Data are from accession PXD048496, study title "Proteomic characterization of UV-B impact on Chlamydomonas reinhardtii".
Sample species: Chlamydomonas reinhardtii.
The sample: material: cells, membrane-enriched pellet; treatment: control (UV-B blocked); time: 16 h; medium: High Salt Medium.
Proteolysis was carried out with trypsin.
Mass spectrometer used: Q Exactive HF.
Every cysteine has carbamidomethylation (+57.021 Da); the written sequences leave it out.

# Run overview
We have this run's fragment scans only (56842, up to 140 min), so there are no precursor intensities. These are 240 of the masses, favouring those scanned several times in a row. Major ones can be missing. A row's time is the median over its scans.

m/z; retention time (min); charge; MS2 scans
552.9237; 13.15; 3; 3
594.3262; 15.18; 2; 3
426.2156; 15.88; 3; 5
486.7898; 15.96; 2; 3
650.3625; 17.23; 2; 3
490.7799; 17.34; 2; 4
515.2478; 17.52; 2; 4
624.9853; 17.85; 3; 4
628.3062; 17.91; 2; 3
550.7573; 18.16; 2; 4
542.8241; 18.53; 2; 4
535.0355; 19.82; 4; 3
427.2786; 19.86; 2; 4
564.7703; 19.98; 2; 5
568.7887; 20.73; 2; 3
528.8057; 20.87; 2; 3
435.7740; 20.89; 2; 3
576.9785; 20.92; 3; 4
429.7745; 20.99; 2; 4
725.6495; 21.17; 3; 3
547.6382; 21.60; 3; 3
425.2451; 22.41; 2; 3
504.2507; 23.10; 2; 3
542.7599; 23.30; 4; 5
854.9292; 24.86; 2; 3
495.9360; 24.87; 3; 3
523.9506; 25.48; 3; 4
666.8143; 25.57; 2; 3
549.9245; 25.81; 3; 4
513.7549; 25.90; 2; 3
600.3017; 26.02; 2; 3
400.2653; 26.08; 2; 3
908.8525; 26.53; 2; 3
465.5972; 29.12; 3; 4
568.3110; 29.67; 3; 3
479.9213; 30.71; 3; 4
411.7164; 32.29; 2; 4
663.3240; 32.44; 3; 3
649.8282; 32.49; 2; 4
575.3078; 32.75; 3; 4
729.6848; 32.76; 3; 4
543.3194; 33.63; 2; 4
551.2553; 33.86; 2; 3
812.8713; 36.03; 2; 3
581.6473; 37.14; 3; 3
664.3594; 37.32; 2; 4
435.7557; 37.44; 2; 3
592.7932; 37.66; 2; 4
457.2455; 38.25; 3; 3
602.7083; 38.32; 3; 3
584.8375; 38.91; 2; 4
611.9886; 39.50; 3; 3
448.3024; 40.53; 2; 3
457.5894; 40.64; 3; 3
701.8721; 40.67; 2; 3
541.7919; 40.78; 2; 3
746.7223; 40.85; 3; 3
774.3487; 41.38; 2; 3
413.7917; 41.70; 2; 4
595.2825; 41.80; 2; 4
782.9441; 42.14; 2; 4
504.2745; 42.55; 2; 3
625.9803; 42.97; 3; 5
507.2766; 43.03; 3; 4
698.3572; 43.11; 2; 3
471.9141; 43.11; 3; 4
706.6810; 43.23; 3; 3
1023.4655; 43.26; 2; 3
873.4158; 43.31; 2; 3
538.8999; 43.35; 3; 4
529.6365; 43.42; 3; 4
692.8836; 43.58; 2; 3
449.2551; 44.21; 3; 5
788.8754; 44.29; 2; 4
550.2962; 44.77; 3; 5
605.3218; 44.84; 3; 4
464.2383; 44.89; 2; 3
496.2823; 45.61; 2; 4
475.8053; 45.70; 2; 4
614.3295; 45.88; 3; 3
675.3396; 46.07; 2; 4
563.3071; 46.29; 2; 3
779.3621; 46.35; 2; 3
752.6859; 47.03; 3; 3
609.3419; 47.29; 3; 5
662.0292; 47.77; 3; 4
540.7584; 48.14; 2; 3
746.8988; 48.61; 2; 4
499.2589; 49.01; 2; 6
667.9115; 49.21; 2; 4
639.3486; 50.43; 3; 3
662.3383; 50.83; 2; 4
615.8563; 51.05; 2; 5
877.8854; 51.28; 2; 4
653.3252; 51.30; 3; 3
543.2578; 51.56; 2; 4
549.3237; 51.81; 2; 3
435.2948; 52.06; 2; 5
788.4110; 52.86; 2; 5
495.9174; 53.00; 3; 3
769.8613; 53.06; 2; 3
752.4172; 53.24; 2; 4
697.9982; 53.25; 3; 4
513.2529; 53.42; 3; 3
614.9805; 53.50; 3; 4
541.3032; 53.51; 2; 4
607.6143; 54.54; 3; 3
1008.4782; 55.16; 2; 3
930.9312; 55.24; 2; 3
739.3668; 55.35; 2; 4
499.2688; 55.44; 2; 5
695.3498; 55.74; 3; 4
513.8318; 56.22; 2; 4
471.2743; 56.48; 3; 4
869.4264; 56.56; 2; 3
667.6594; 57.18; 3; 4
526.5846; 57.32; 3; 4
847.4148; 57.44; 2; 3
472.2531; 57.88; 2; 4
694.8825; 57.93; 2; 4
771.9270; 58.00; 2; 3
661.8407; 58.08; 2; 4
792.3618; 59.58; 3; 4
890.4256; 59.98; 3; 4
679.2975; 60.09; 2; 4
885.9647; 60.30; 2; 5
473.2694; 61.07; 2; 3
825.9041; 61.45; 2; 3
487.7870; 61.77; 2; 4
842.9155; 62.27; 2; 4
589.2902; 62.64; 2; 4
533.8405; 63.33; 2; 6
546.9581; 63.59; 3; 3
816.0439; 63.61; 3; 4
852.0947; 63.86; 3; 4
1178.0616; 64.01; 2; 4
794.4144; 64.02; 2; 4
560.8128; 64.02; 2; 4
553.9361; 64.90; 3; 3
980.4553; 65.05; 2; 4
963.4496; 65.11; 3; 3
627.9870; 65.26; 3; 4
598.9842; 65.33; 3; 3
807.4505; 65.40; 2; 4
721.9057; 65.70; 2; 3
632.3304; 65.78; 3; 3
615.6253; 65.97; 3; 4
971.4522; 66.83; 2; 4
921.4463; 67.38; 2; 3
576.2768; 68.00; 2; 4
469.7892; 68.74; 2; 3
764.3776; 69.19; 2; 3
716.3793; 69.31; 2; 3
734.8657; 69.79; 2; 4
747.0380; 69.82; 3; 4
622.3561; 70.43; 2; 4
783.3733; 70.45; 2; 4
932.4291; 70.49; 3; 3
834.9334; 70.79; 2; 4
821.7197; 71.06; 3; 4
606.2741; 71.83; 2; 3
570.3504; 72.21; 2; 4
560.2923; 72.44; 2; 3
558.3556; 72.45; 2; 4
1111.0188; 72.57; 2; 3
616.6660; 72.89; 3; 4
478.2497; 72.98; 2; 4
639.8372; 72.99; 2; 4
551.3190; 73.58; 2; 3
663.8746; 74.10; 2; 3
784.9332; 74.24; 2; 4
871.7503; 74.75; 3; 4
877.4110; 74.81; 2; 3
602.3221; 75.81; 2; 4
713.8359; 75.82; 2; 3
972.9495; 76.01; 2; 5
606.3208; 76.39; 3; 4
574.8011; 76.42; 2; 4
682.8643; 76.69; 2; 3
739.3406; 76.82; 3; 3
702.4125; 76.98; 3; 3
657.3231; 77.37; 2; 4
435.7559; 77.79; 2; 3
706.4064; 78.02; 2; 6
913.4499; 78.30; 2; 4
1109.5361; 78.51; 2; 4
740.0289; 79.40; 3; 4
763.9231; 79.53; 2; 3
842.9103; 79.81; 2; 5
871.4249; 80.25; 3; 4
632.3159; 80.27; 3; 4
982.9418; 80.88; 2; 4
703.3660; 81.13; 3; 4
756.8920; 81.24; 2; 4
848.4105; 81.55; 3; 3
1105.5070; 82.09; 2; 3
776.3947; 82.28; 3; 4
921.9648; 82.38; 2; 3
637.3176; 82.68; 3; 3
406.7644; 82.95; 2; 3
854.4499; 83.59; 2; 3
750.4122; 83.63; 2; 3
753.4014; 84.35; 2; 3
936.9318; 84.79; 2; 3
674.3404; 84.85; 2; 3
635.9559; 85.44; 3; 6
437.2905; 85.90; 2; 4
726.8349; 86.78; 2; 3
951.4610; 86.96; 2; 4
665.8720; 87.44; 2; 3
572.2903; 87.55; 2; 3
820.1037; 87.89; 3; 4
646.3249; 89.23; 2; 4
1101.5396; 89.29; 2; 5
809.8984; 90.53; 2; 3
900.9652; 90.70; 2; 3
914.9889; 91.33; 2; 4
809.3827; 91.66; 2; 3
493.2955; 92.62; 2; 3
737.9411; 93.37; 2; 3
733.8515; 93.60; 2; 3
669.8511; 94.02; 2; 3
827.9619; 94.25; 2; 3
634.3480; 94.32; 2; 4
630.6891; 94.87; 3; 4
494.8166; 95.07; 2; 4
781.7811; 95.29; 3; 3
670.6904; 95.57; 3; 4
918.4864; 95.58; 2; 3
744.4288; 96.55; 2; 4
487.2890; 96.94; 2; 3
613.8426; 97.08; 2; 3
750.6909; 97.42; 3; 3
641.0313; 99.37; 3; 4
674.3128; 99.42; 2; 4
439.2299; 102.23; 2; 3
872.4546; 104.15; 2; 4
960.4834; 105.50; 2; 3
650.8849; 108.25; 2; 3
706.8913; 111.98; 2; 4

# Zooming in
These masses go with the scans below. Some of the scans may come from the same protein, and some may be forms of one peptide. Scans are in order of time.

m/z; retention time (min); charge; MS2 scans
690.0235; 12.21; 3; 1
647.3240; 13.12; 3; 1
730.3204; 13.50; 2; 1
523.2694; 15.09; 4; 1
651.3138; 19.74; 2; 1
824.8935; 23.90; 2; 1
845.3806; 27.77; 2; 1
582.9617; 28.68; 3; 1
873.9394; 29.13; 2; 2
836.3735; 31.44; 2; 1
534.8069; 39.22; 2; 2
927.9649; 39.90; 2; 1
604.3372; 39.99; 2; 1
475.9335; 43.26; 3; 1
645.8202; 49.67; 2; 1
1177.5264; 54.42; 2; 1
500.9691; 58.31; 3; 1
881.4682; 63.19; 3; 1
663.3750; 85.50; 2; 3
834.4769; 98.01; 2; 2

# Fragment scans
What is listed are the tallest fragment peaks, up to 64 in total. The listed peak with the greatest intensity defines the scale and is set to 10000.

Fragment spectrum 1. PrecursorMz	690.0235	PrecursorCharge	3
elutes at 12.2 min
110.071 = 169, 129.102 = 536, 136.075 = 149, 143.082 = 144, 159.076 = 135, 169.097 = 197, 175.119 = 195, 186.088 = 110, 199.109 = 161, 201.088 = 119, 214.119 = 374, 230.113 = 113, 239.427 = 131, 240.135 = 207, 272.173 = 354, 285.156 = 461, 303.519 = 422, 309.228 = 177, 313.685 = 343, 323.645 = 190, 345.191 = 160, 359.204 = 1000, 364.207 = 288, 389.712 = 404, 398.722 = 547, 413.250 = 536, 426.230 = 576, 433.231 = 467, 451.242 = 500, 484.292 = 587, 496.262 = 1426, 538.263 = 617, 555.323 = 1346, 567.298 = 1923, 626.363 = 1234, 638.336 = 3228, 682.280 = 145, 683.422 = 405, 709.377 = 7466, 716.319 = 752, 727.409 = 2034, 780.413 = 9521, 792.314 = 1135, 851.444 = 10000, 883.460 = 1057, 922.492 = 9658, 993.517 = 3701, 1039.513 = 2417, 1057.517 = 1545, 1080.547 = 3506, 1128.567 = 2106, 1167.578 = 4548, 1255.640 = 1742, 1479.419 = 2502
Ranking:
1. KAAAAAAATSSSSAAAAAAAHSPR (prob. 0.99)
Labelled peaks:
175.119: y1
272.173: y2
359.204: y3
496.262: y4
567.298: y5
638.336: y6
709.377: y7
780.413: y8
851.444: y9
426.230: y9^2+
922.492: y10
993.517: y11
1080.547: y12
1167.578: y13
413.250: b5
484.292: b6
555.323: b7
626.363: b8
313.685: b8^2+
727.409: b9
364.207: b9^2+
451.242: b11^2+
538.263: b13^2+
398.722: b10-18^2+
883.460: b11-18
1057.517: b13-18
1128.567: b14-18
143.082: internal AA
159.076: internal SA
214.119: internal AAA
230.113: internal SAA
285.156: internal AAAA
110.071: imm(H)

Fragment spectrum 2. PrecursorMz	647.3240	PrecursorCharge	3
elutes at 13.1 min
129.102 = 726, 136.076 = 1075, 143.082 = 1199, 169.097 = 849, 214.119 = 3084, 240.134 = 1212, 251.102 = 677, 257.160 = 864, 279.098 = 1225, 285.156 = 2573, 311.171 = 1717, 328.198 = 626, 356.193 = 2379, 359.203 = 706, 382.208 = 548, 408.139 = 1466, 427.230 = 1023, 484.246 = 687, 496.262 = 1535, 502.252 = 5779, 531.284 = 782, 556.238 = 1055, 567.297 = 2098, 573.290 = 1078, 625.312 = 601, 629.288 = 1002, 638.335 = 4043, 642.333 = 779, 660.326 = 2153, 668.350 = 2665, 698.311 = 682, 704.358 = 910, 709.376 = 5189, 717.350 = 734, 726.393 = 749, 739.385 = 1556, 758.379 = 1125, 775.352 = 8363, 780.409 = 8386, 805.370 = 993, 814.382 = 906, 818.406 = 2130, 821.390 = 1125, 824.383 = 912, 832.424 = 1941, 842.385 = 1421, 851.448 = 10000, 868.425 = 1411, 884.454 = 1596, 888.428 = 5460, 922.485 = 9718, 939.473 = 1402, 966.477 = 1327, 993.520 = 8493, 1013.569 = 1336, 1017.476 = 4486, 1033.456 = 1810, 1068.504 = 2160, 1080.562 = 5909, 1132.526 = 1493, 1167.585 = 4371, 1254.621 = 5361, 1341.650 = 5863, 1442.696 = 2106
Against scan 1, the neutral mass is about 128.10 Da lighter. Recurring here: scan 1's y6, y7, y8, y9, y10, y11, y12 and y13. Shifted by that mass: scan 1's b5 to 285.156 (b4 here), b6 to 356.193 (b5 here), b7 to 427.230 (b6 here).
Ranking:
1. AAAAAAATSSSSAAAAAAAHSPR (prob. 0.99)
Labelled peaks:
359.203: y3
496.262: y4
567.297: y5
638.335: y6
709.376: y7
780.409: y8
851.448: y9
922.485: y10
993.520: y11
1080.562: y12
1167.585: y13
1254.621: y14
1341.650: y15
1442.696: y16
143.082: b2
214.119: b3
285.156: b4
356.193: b5
427.230: b6
257.160: a4
328.198: a5

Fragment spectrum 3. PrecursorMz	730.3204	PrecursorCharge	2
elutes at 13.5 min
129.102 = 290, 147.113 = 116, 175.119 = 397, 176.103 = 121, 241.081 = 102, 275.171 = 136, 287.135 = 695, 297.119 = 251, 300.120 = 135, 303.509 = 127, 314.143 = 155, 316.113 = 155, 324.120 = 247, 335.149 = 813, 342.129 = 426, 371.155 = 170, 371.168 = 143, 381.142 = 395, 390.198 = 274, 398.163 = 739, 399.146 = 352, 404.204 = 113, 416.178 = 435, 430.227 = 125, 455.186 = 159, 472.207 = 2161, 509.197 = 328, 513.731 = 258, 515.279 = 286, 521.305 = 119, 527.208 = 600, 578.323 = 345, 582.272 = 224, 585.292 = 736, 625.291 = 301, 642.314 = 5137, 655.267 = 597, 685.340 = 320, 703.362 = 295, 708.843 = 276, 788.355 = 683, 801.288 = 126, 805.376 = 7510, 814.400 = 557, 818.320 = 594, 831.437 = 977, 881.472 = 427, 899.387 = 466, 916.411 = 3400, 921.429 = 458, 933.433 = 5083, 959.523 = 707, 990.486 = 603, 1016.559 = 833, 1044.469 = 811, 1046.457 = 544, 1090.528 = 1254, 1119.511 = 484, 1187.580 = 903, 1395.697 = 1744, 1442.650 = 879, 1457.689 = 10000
Ranking:
1. [Gln->pyro-Glu]-QETGQQYGLHCR (prob. 0.99)
Labelled peaks:
175.119: y1
335.149: y2
472.207: y3
585.292: y4
642.314: y5
805.376: y6
933.433: y7
241.081: b2
342.129: b3
399.146: b4
527.208: b5
655.267: b6
455.186: y3-17
625.291: y5-17
788.355: y6-17
916.411: y7-17
1044.469: y8-17
324.120: b3-18
381.142: b4-18
509.197: b5-18
371.155: a4
287.135: internal TGQ
314.143: internal GQQ
416.178: internal ETGQ

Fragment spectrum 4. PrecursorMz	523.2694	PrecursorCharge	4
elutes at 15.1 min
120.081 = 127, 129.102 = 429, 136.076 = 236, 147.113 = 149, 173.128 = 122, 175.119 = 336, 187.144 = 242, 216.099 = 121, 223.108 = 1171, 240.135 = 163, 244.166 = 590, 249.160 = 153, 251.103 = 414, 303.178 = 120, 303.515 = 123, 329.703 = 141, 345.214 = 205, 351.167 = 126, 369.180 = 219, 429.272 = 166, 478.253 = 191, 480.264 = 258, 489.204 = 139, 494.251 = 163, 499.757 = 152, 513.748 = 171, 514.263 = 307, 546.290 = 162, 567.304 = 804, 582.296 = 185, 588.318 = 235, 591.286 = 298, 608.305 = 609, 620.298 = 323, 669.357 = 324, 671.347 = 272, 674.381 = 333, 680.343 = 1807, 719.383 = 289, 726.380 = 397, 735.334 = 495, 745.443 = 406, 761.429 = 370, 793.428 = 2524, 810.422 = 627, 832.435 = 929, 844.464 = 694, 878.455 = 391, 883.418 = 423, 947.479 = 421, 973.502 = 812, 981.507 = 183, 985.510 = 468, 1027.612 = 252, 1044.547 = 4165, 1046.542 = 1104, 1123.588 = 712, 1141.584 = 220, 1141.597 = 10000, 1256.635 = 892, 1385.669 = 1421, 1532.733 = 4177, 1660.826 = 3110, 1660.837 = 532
Ranking:
1. LTSQKFEDPAEGEEVVRR (prob. 0.99)
Labelled peaks:
175.119: y1
329.703: y5^2+
844.464: y7
973.502: y8
1044.547: y9
1141.597: y10
1256.635: y11
1385.669: y12
1532.733: y13
1660.826: y14
478.253: y8-18^2+
514.263: y9-17^2+
1123.588: y10-18
620.298: y11-17^2+
187.144: a2
216.099: internal SQ
120.081: imm(F)

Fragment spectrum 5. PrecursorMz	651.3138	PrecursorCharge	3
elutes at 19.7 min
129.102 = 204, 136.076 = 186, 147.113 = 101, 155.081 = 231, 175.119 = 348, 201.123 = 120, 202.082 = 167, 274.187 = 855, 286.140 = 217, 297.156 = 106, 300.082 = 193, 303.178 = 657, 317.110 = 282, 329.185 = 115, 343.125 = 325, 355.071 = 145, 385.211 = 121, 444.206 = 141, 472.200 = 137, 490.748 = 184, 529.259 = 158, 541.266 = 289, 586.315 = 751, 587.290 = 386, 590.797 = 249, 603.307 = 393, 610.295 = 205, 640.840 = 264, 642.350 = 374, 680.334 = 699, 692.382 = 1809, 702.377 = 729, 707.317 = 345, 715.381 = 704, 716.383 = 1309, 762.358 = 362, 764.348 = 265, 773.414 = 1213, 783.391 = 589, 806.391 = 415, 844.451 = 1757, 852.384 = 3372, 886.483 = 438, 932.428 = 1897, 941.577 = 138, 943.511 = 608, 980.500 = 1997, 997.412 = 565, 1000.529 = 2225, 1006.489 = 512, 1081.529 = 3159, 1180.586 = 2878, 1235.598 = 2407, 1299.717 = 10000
Ranking:
1. SNDAGDLVVTKGDQYDVR (prob. 0.99)
Labelled peaks:
175.119: y1
274.187: y2
680.334: y5
852.384: y7
490.748: y8^2+
1081.529: y9
541.266: y9^2+
1180.586: y10
590.797: y10^2+
202.082: b2
317.110: b3
300.082: b3-17
286.140: internal GDL
385.211: internal GDLV
136.076: imm(Y)

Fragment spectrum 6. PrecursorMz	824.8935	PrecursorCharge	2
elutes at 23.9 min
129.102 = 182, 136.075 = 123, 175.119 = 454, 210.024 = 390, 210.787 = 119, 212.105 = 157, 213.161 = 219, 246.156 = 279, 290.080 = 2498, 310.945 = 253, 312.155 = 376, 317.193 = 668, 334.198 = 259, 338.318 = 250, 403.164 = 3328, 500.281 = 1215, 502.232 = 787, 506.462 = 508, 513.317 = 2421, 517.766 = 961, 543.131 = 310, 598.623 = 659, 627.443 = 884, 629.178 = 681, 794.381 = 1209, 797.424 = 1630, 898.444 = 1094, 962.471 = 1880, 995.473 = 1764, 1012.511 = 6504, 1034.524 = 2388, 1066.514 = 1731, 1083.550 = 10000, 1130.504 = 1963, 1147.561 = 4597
Ranking:
1. [Formyl]-TCLVANTSNM[Oxidation]PVAAR (prob. 0.85)
Labelled peaks:
175.119: y1
246.156: y2
317.193: y3
513.317: y5
962.471: y9
1147.561: y11
290.080: b2
403.164: b3
502.232: b4
797.424: y8-64
1012.511: y10-64
1083.550: y11-64

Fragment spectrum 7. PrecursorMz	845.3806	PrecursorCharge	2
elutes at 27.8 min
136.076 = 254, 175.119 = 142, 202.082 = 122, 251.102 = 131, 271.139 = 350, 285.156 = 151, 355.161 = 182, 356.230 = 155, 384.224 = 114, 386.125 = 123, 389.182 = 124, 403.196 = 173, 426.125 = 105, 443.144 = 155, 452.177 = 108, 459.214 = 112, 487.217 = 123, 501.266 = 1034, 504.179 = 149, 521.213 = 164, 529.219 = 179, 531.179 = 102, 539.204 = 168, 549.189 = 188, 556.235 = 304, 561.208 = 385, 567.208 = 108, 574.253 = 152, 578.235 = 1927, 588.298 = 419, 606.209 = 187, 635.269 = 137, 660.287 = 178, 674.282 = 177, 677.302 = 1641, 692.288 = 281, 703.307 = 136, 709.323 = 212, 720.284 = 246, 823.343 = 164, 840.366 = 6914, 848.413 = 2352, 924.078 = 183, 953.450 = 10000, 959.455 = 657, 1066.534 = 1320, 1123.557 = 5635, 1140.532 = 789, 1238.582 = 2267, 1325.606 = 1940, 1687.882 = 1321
Ranking:
1. YSNSDGIIYVGCGER (prob. 0.99)
Labelled peaks:
175.119: y1
521.213: y4
578.235: y5
677.302: y6
840.366: y7
953.450: y8
1066.534: y9
1123.557: y10
1238.582: y11
1325.606: y12
251.102: b2
452.177: b4
567.208: b5
561.208: y5-17
823.343: y7-17
549.189: b5-18
606.209: b6-18
720.284: b7-17
202.082: internal SN
136.076: imm(Y)

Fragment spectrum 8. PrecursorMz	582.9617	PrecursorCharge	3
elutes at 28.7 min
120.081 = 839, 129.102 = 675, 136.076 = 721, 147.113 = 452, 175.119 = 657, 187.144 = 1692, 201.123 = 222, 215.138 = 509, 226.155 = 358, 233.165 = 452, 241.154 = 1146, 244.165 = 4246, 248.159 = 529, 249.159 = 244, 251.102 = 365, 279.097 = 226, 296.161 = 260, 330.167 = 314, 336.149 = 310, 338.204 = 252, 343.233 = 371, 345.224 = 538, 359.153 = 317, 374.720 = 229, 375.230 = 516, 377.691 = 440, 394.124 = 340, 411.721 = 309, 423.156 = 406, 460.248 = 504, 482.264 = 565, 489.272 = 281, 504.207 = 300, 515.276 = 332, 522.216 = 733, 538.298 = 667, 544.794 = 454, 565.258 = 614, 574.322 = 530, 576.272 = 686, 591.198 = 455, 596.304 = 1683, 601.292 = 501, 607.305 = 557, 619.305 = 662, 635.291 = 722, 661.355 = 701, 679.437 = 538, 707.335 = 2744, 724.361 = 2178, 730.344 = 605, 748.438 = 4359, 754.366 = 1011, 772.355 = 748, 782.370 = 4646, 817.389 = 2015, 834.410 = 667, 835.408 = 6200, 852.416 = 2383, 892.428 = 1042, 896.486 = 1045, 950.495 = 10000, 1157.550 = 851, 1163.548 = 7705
Ranking:
1. FIKDDYLQQNSFTK (prob. 0.99)
Labelled peaks:
147.113: y1
248.159: y2
482.264: y4
596.304: y5
724.361: y6
852.416: y7
619.305: b5
782.370: b6
129.102: y1-18
707.335: y6-17
834.410: y7-18
835.408: y7-17
601.292: b5-18
233.165: a2
359.153: internal KDD
394.124: internal DDY
522.216: internal KDDY
120.081: imm(F)
136.076: imm(Y)
Likely interfering peptide: TLDSPLYVTR (2+), giving y1 175.119, b2 215.138, b3 330.167, y4 538.298, y6 748.438, y8 950.495

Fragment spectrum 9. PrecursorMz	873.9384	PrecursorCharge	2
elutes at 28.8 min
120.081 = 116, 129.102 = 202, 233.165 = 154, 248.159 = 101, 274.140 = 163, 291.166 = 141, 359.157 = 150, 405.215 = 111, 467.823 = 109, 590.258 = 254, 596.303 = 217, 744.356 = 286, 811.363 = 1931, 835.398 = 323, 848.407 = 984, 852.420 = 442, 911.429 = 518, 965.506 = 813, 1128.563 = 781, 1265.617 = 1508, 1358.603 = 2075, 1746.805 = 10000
The same neutral mass as scan 8, at another charge and at about the same time. Shared peaks include that scan's y2, y5 and y7.
Ranking:
1. FIKDDYLQQNSFTK (prob. 0.99)
Labelled peaks:
248.159: y2
596.303: y5
852.420: y7
965.506: y8
1128.563: y9
1358.603: y11
1265.617: b10
129.102: y1-18
835.398: y7-17
233.165: a2
359.157: internal KDD
405.215: internal YLQ
120.081: imm(F)

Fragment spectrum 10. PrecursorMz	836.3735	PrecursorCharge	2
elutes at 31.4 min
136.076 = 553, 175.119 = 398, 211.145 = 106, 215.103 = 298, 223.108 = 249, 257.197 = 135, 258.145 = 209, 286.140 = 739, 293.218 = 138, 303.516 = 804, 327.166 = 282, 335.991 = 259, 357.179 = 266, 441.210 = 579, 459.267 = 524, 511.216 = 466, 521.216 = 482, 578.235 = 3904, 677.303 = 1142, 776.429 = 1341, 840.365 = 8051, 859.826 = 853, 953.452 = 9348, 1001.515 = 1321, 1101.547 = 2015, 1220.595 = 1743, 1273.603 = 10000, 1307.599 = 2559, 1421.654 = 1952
Relative to scan 7, the neutral mass is about 18.01 Da lighter. The peaks in common include scan 7's y1, y4, y5, y6, y7 and y8. Shifted by that mass: that scan's y12 to 1307.599.
Ranking:
1. YSNSD[Dehydrated]GIIYVGCGER (prob. 0.70)
2. YSNS[Dehydrated]DGIIYVGCGER (prob. 0.20)
The peaks do not settle the modification site.
Labelled peaks for the first candidate:
175.119: y1
521.216: y4
578.235: y5
677.303: y6
840.365: y7
953.452: y8
1307.599: y12
1421.654: y13
223.108: a2
136.076: imm(Y)

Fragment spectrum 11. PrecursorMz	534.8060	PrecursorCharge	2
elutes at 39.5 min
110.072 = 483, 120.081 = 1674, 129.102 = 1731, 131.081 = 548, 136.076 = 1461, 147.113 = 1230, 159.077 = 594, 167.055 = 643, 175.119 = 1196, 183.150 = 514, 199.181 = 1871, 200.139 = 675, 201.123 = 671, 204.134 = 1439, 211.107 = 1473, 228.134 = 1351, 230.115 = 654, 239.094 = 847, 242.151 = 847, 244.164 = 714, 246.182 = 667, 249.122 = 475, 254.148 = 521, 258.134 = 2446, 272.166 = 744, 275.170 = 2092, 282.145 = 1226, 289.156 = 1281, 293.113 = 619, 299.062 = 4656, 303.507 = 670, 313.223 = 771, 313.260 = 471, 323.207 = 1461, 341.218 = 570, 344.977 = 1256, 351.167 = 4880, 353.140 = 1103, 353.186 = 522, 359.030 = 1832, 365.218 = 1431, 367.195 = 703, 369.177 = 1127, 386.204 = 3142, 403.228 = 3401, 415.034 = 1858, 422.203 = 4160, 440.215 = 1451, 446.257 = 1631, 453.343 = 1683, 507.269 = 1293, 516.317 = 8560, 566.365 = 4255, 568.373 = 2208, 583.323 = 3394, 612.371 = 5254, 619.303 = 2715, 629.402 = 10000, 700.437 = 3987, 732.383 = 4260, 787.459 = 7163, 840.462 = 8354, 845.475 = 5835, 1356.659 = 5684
Ranking:
1. [Gln->pyro-Glu]-QVASALIQAGK (prob. 0.99)
Labelled peaks:
147.113: y1
204.134: y2
275.170: y3
403.228: y4
516.317: y5
629.402: y6
700.437: y7
787.459: y8
211.107: b2
282.145: b3
369.177: b4
440.215: b5
129.102: y1-18
386.204: y4-17
612.371: y6-17
351.167: b4-18
422.203: b5-18
254.148: a3
131.081: internal AS-28
159.077: internal AS
230.115: internal ASA
242.151: internal IQ

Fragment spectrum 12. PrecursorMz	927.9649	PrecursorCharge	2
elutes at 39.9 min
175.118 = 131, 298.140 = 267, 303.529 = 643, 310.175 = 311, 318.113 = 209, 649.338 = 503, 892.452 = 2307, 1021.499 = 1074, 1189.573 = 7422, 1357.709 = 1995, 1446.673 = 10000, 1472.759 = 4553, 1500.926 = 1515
Ranking:
1. [Gln->pyro-Glu]-QVVVPAEQEAATAASTSGR (prob. 0.90)
Labelled peaks:
175.118: y1
649.338: y7
892.452: y10
1021.499: y11
1446.673: y15
310.175: b3
1189.573: b12-17
298.140: internal PAE

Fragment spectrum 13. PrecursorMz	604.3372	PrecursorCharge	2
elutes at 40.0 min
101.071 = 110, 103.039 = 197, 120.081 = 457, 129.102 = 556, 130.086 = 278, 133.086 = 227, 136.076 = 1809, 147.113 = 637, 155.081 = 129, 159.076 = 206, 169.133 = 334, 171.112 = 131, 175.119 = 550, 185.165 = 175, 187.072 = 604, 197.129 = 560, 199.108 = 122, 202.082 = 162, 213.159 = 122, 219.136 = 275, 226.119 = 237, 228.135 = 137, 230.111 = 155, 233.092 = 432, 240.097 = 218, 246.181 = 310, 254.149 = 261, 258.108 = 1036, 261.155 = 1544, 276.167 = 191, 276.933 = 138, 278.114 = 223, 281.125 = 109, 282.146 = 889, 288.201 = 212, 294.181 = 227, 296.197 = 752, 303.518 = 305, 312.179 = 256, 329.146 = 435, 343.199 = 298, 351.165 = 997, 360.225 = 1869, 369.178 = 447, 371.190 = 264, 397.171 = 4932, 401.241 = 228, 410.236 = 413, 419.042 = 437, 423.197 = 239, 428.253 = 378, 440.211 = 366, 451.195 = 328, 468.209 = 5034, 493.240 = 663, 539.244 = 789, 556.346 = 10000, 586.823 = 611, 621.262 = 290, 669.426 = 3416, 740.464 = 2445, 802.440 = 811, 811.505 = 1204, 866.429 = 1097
Ranking:
1. [Gln->pyro-Glu]-QVADAALPVVNK (prob. 0.99)
Labelled peaks:
147.113: y1
261.155: y2
360.225: y3
556.346: y5
669.426: y6
740.464: y7
811.505: y8
282.146: b3
397.171: b4
468.209: b5
539.244: b6
129.102: y1-18
130.086: y1-17
343.199: y3-17
254.149: a3
369.178: a4
440.211: a5
159.076: internal AD-28
169.133: internal PV-28
171.112: internal VA
187.072: internal AD
197.129: internal PV
258.108: internal ADA
296.197: internal PVV
329.146: internal ADAA
371.190: internal DAAL
410.236: internal PVVN
101.071: imm(Q)

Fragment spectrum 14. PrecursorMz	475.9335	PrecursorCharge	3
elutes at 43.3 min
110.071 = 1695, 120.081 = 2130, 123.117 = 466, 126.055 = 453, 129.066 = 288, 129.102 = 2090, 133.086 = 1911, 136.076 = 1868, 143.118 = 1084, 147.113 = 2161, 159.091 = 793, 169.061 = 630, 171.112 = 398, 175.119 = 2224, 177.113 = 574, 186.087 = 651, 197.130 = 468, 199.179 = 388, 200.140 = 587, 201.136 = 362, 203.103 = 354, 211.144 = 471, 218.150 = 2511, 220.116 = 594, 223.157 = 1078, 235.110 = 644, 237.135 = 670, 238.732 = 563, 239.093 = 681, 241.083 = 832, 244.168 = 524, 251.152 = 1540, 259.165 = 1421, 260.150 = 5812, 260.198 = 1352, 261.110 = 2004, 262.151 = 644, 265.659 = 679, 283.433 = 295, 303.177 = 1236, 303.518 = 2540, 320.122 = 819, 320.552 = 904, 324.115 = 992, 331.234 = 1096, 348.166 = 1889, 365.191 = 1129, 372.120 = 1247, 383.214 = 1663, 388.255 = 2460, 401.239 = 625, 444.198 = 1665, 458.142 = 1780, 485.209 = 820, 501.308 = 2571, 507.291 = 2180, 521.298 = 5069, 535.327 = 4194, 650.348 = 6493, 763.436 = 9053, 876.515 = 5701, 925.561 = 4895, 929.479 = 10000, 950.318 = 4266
Ranking:
1. ANQVHIIDFGLAK (prob. 0.99)
Labelled peaks:
147.113: y1
218.150: y2
331.234: y3
388.255: y4
535.327: y5
650.348: y6
763.436: y7
876.515: y8
507.291: y9^2+
186.087: b2
129.102: y1-18
200.140: y2-18
169.061: b2-17
320.122: internal DFG
365.191: internal QVH
110.071: imm(H)
120.081: imm(F)

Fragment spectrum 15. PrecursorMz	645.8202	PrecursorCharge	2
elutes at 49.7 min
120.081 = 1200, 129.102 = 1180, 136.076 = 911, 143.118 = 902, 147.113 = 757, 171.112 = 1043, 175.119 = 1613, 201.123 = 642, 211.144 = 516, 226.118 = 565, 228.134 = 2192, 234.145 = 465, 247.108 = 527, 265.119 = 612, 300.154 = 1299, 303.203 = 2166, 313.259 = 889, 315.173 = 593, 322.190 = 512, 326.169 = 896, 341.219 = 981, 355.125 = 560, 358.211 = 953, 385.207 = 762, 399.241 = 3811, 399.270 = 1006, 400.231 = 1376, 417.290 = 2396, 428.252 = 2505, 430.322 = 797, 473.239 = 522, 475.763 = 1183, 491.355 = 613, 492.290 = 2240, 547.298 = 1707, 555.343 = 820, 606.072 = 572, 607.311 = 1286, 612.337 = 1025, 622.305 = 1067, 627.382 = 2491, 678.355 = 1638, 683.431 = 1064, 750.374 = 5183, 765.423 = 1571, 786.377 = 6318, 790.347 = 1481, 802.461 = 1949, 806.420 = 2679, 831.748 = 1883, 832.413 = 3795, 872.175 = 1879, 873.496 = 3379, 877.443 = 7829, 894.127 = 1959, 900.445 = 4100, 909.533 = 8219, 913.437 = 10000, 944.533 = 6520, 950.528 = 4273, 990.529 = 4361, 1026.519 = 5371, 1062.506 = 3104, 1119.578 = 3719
Ranking:
1. YTLYEEAVFR (prob. 0.99)
Labelled peaks:
175.119: y1
492.290: y4
750.374: y6
913.437: y7
1026.519: y8
265.119: b2
247.108: b2-18
300.154: internal EAV
120.081: imm(F)
136.076: imm(Y)

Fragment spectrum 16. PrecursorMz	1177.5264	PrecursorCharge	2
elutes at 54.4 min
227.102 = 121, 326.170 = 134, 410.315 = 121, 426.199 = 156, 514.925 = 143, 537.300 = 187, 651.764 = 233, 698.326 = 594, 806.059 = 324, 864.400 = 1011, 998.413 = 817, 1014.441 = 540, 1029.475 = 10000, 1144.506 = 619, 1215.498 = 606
Ranking:
1. VPEPAAGEGEEAADPAYGGRFDF as its M+2 isotope (prob. 0.60)
Labelled peaks:
698.326: y6
1029.475: y9
1144.506: y10
326.170: b3
227.102: internal PE
426.199: internal PAAGE

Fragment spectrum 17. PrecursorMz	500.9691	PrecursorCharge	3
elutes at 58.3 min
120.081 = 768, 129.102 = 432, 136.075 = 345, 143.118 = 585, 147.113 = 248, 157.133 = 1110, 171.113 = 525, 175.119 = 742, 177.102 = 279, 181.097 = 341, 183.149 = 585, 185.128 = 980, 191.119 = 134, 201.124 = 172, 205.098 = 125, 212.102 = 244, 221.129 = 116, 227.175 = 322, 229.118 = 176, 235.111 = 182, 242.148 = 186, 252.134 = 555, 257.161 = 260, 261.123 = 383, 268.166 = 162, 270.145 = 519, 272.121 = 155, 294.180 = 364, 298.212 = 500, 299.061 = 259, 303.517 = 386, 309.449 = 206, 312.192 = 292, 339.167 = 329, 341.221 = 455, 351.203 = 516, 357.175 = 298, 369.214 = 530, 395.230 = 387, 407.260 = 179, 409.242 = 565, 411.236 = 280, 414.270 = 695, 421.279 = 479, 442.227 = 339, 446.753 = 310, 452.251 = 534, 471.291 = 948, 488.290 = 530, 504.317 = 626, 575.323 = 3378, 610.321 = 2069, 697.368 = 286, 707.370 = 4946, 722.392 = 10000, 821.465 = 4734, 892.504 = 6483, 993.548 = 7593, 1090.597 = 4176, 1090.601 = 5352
Ranking:
1. ALLLPTAVFSANKR (prob. 0.99)
Labelled peaks:
175.119: y1
488.290: y4
575.323: y5
722.392: y6
821.465: y7
411.236: y7^2+
892.504: y8
446.753: y8^2+
993.548: y9
1090.601: y10
185.128: b2
298.212: b3
157.133: a2
143.118: internal AV-28
171.113: internal AV
227.175: internal LL
252.134: internal PTA-18
270.145: internal PTA
294.180: internal LPT-18
312.192: internal LPT
369.214: internal PTAV
120.081: imm(F)

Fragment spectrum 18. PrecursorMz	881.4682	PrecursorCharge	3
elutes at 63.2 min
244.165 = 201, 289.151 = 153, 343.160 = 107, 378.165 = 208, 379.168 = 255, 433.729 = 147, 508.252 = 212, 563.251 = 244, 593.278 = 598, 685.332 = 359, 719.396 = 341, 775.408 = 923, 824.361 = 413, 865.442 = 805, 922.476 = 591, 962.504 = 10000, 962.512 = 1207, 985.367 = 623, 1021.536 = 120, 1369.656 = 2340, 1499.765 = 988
Ranking:
1. GVDSAAAAAEADRLAVLVPPAAPQEPR (prob. 0.60)
Labelled peaks:
865.442: y8
962.504: y9
593.278: b13^2+
1369.656: b15
685.332: b15^2+
343.160: internal AAAE

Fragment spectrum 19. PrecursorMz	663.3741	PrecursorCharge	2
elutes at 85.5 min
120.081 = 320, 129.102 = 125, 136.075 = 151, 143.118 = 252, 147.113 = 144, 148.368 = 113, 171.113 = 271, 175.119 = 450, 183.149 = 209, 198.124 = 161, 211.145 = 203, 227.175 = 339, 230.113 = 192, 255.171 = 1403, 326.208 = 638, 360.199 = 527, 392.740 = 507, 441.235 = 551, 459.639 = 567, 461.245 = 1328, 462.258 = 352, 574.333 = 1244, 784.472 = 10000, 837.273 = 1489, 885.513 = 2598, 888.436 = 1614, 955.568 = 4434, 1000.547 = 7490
Ranking:
1. [Formyl]-LLADTPLLTGQR (prob. 0.90)
Labelled peaks:
175.119: y1
360.199: y3
461.245: y4
574.333: y5
784.472: y7
392.740: y7^2+
885.513: y8
1000.547: y9
255.171: b2
326.208: b3
441.235: b4
227.175: a2
183.149: internal PL-28
211.145: internal PL

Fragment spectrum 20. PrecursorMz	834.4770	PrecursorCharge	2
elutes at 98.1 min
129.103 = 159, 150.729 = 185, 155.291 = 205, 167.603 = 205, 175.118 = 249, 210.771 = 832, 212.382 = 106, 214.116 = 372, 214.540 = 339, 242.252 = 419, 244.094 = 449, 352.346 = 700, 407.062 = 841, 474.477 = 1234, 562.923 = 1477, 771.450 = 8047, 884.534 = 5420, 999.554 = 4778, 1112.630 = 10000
Ranking:
1. AAAATGLLDLPLAAFPR (prob. 0.90)
Labelled peaks:
175.118: y1
771.450: y7
884.534: y8
999.554: y9
1112.630: y10
214.116: b3

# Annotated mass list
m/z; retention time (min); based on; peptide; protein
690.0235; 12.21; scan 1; KAAAAAAATSSSSAAAAAAAHSPR; Uncharacterized protein (A0A2K3D8R8)
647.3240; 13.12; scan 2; AAAAAAATSSSSAAAAAAAHSPR; Uncharacterized protein (A0A2K3D8R8)
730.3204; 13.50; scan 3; [Gln->pyro-Glu]-QETGQQYGLHCR; Prolyl endopeptidase (A0A2K3CNQ9)
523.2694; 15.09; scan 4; LTSQKFEDPAEGEEVVRR; H(+)-transporting two-sector ATPase (A8I164)
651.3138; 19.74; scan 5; SNDAGDLVVTKGDQYDVR; Uncharacterized protein (A0A2K3D8R8)
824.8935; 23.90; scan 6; [Formyl]-TCLVANTSNM[Oxidation]PVAAR; H(+)-transporting two-sector ATPase (A8I164)
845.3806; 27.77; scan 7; YSNSDGIIYVGCGER; H(+)-transporting two-sector ATPase (A8I164)
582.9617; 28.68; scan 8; FIKDDYLQQNSFTK; H(+)-transporting two-sector ATPase (A8I164)
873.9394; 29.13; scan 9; FIKDDYLQQNSFTK; H(+)-transporting two-sector ATPase (A8I164)
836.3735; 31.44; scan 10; YSNSD[Dehydrated]GIIYVGCGER (site uncertain); H(+)-transporting two-sector ATPase (A8I164)
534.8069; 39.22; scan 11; [Gln->pyro-Glu]-QVASALIQAGK; Prolyl endopeptidase (A0A2K3CNQ9)
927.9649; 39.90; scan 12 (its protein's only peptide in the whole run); [Gln->pyro-Glu]-QVVVPAEQEAATAASTSGR; Serine aminopeptidase S33 domain-containing protein (A0A2K3CQ50) (rests on one peptide)
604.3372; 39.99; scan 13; [Gln->pyro-Glu]-QVADAALPVVNK; Reticulon-like protein (A0A2K3DRI8)
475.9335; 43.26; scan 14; ANQVHIIDFGLAK; non-specific serine/threonine protein kinase (A8IYG8)
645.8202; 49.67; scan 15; YTLYEEAVFR; Protein arginine N-methyltransferase (A0A2K3DXG2)
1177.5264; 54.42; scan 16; VPEPAAGEGEEAADPAYGGRFDF as its M+2 isotope (uncertain); non-specific serine/threonine protein kinase (A8IYG8), if the peptide is right
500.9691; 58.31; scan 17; ALLLPTAVFSANKR; Protein arginine N-methyltransferase (A0A2K3DXG2)
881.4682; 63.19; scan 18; GVDSAAAAAEADRLAVLVPPAAPQEPR (uncertain); Prolyl endopeptidase (A0A2K3CNQ9), if the peptide is right
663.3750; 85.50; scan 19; [Formyl]-LLADTPLLTGQR; H(+)-transporting two-sector ATPase (A8I164)
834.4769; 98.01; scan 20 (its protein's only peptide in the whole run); AAAATGLLDLPLAAFPR; CobW C-terminal domain-containing protein (A0A2K3D584) (rests on one peptide)

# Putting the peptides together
- Scans 1, 2 and 5: 3 peptides of Uncharacterized protein (CHLRE_11g481500v5, A0A2K3D8R8). These scans cover residues 145-168 and 182-199 of its 483 residues.
- Scans 3 and 11: 2 peptides of Prolyl endopeptidase (CHLRE_17g697650v5, A0A2K3CNQ9). These scans cover residues 51-61 and 193-204 of its 839 residues. Scan 18 may belong here too.
- Scans 4, 6, 7, 8, 9, 10 and 19: 5 peptides of H(+)-transporting two-sector ATPase (CHLRE_10g461050v5, A8I164). These scans cover residues 214-225, 259-273, 303-317, 508-521 and 578-595 of its 616 residues.
- Scans 15 and 17: 2 peptides of Protein arginine N-methyltransferase (CHLRE_03g176550v5, A0A2K3DXG2). These scans cover residues 230-243 and 379-388 of its 705 residues.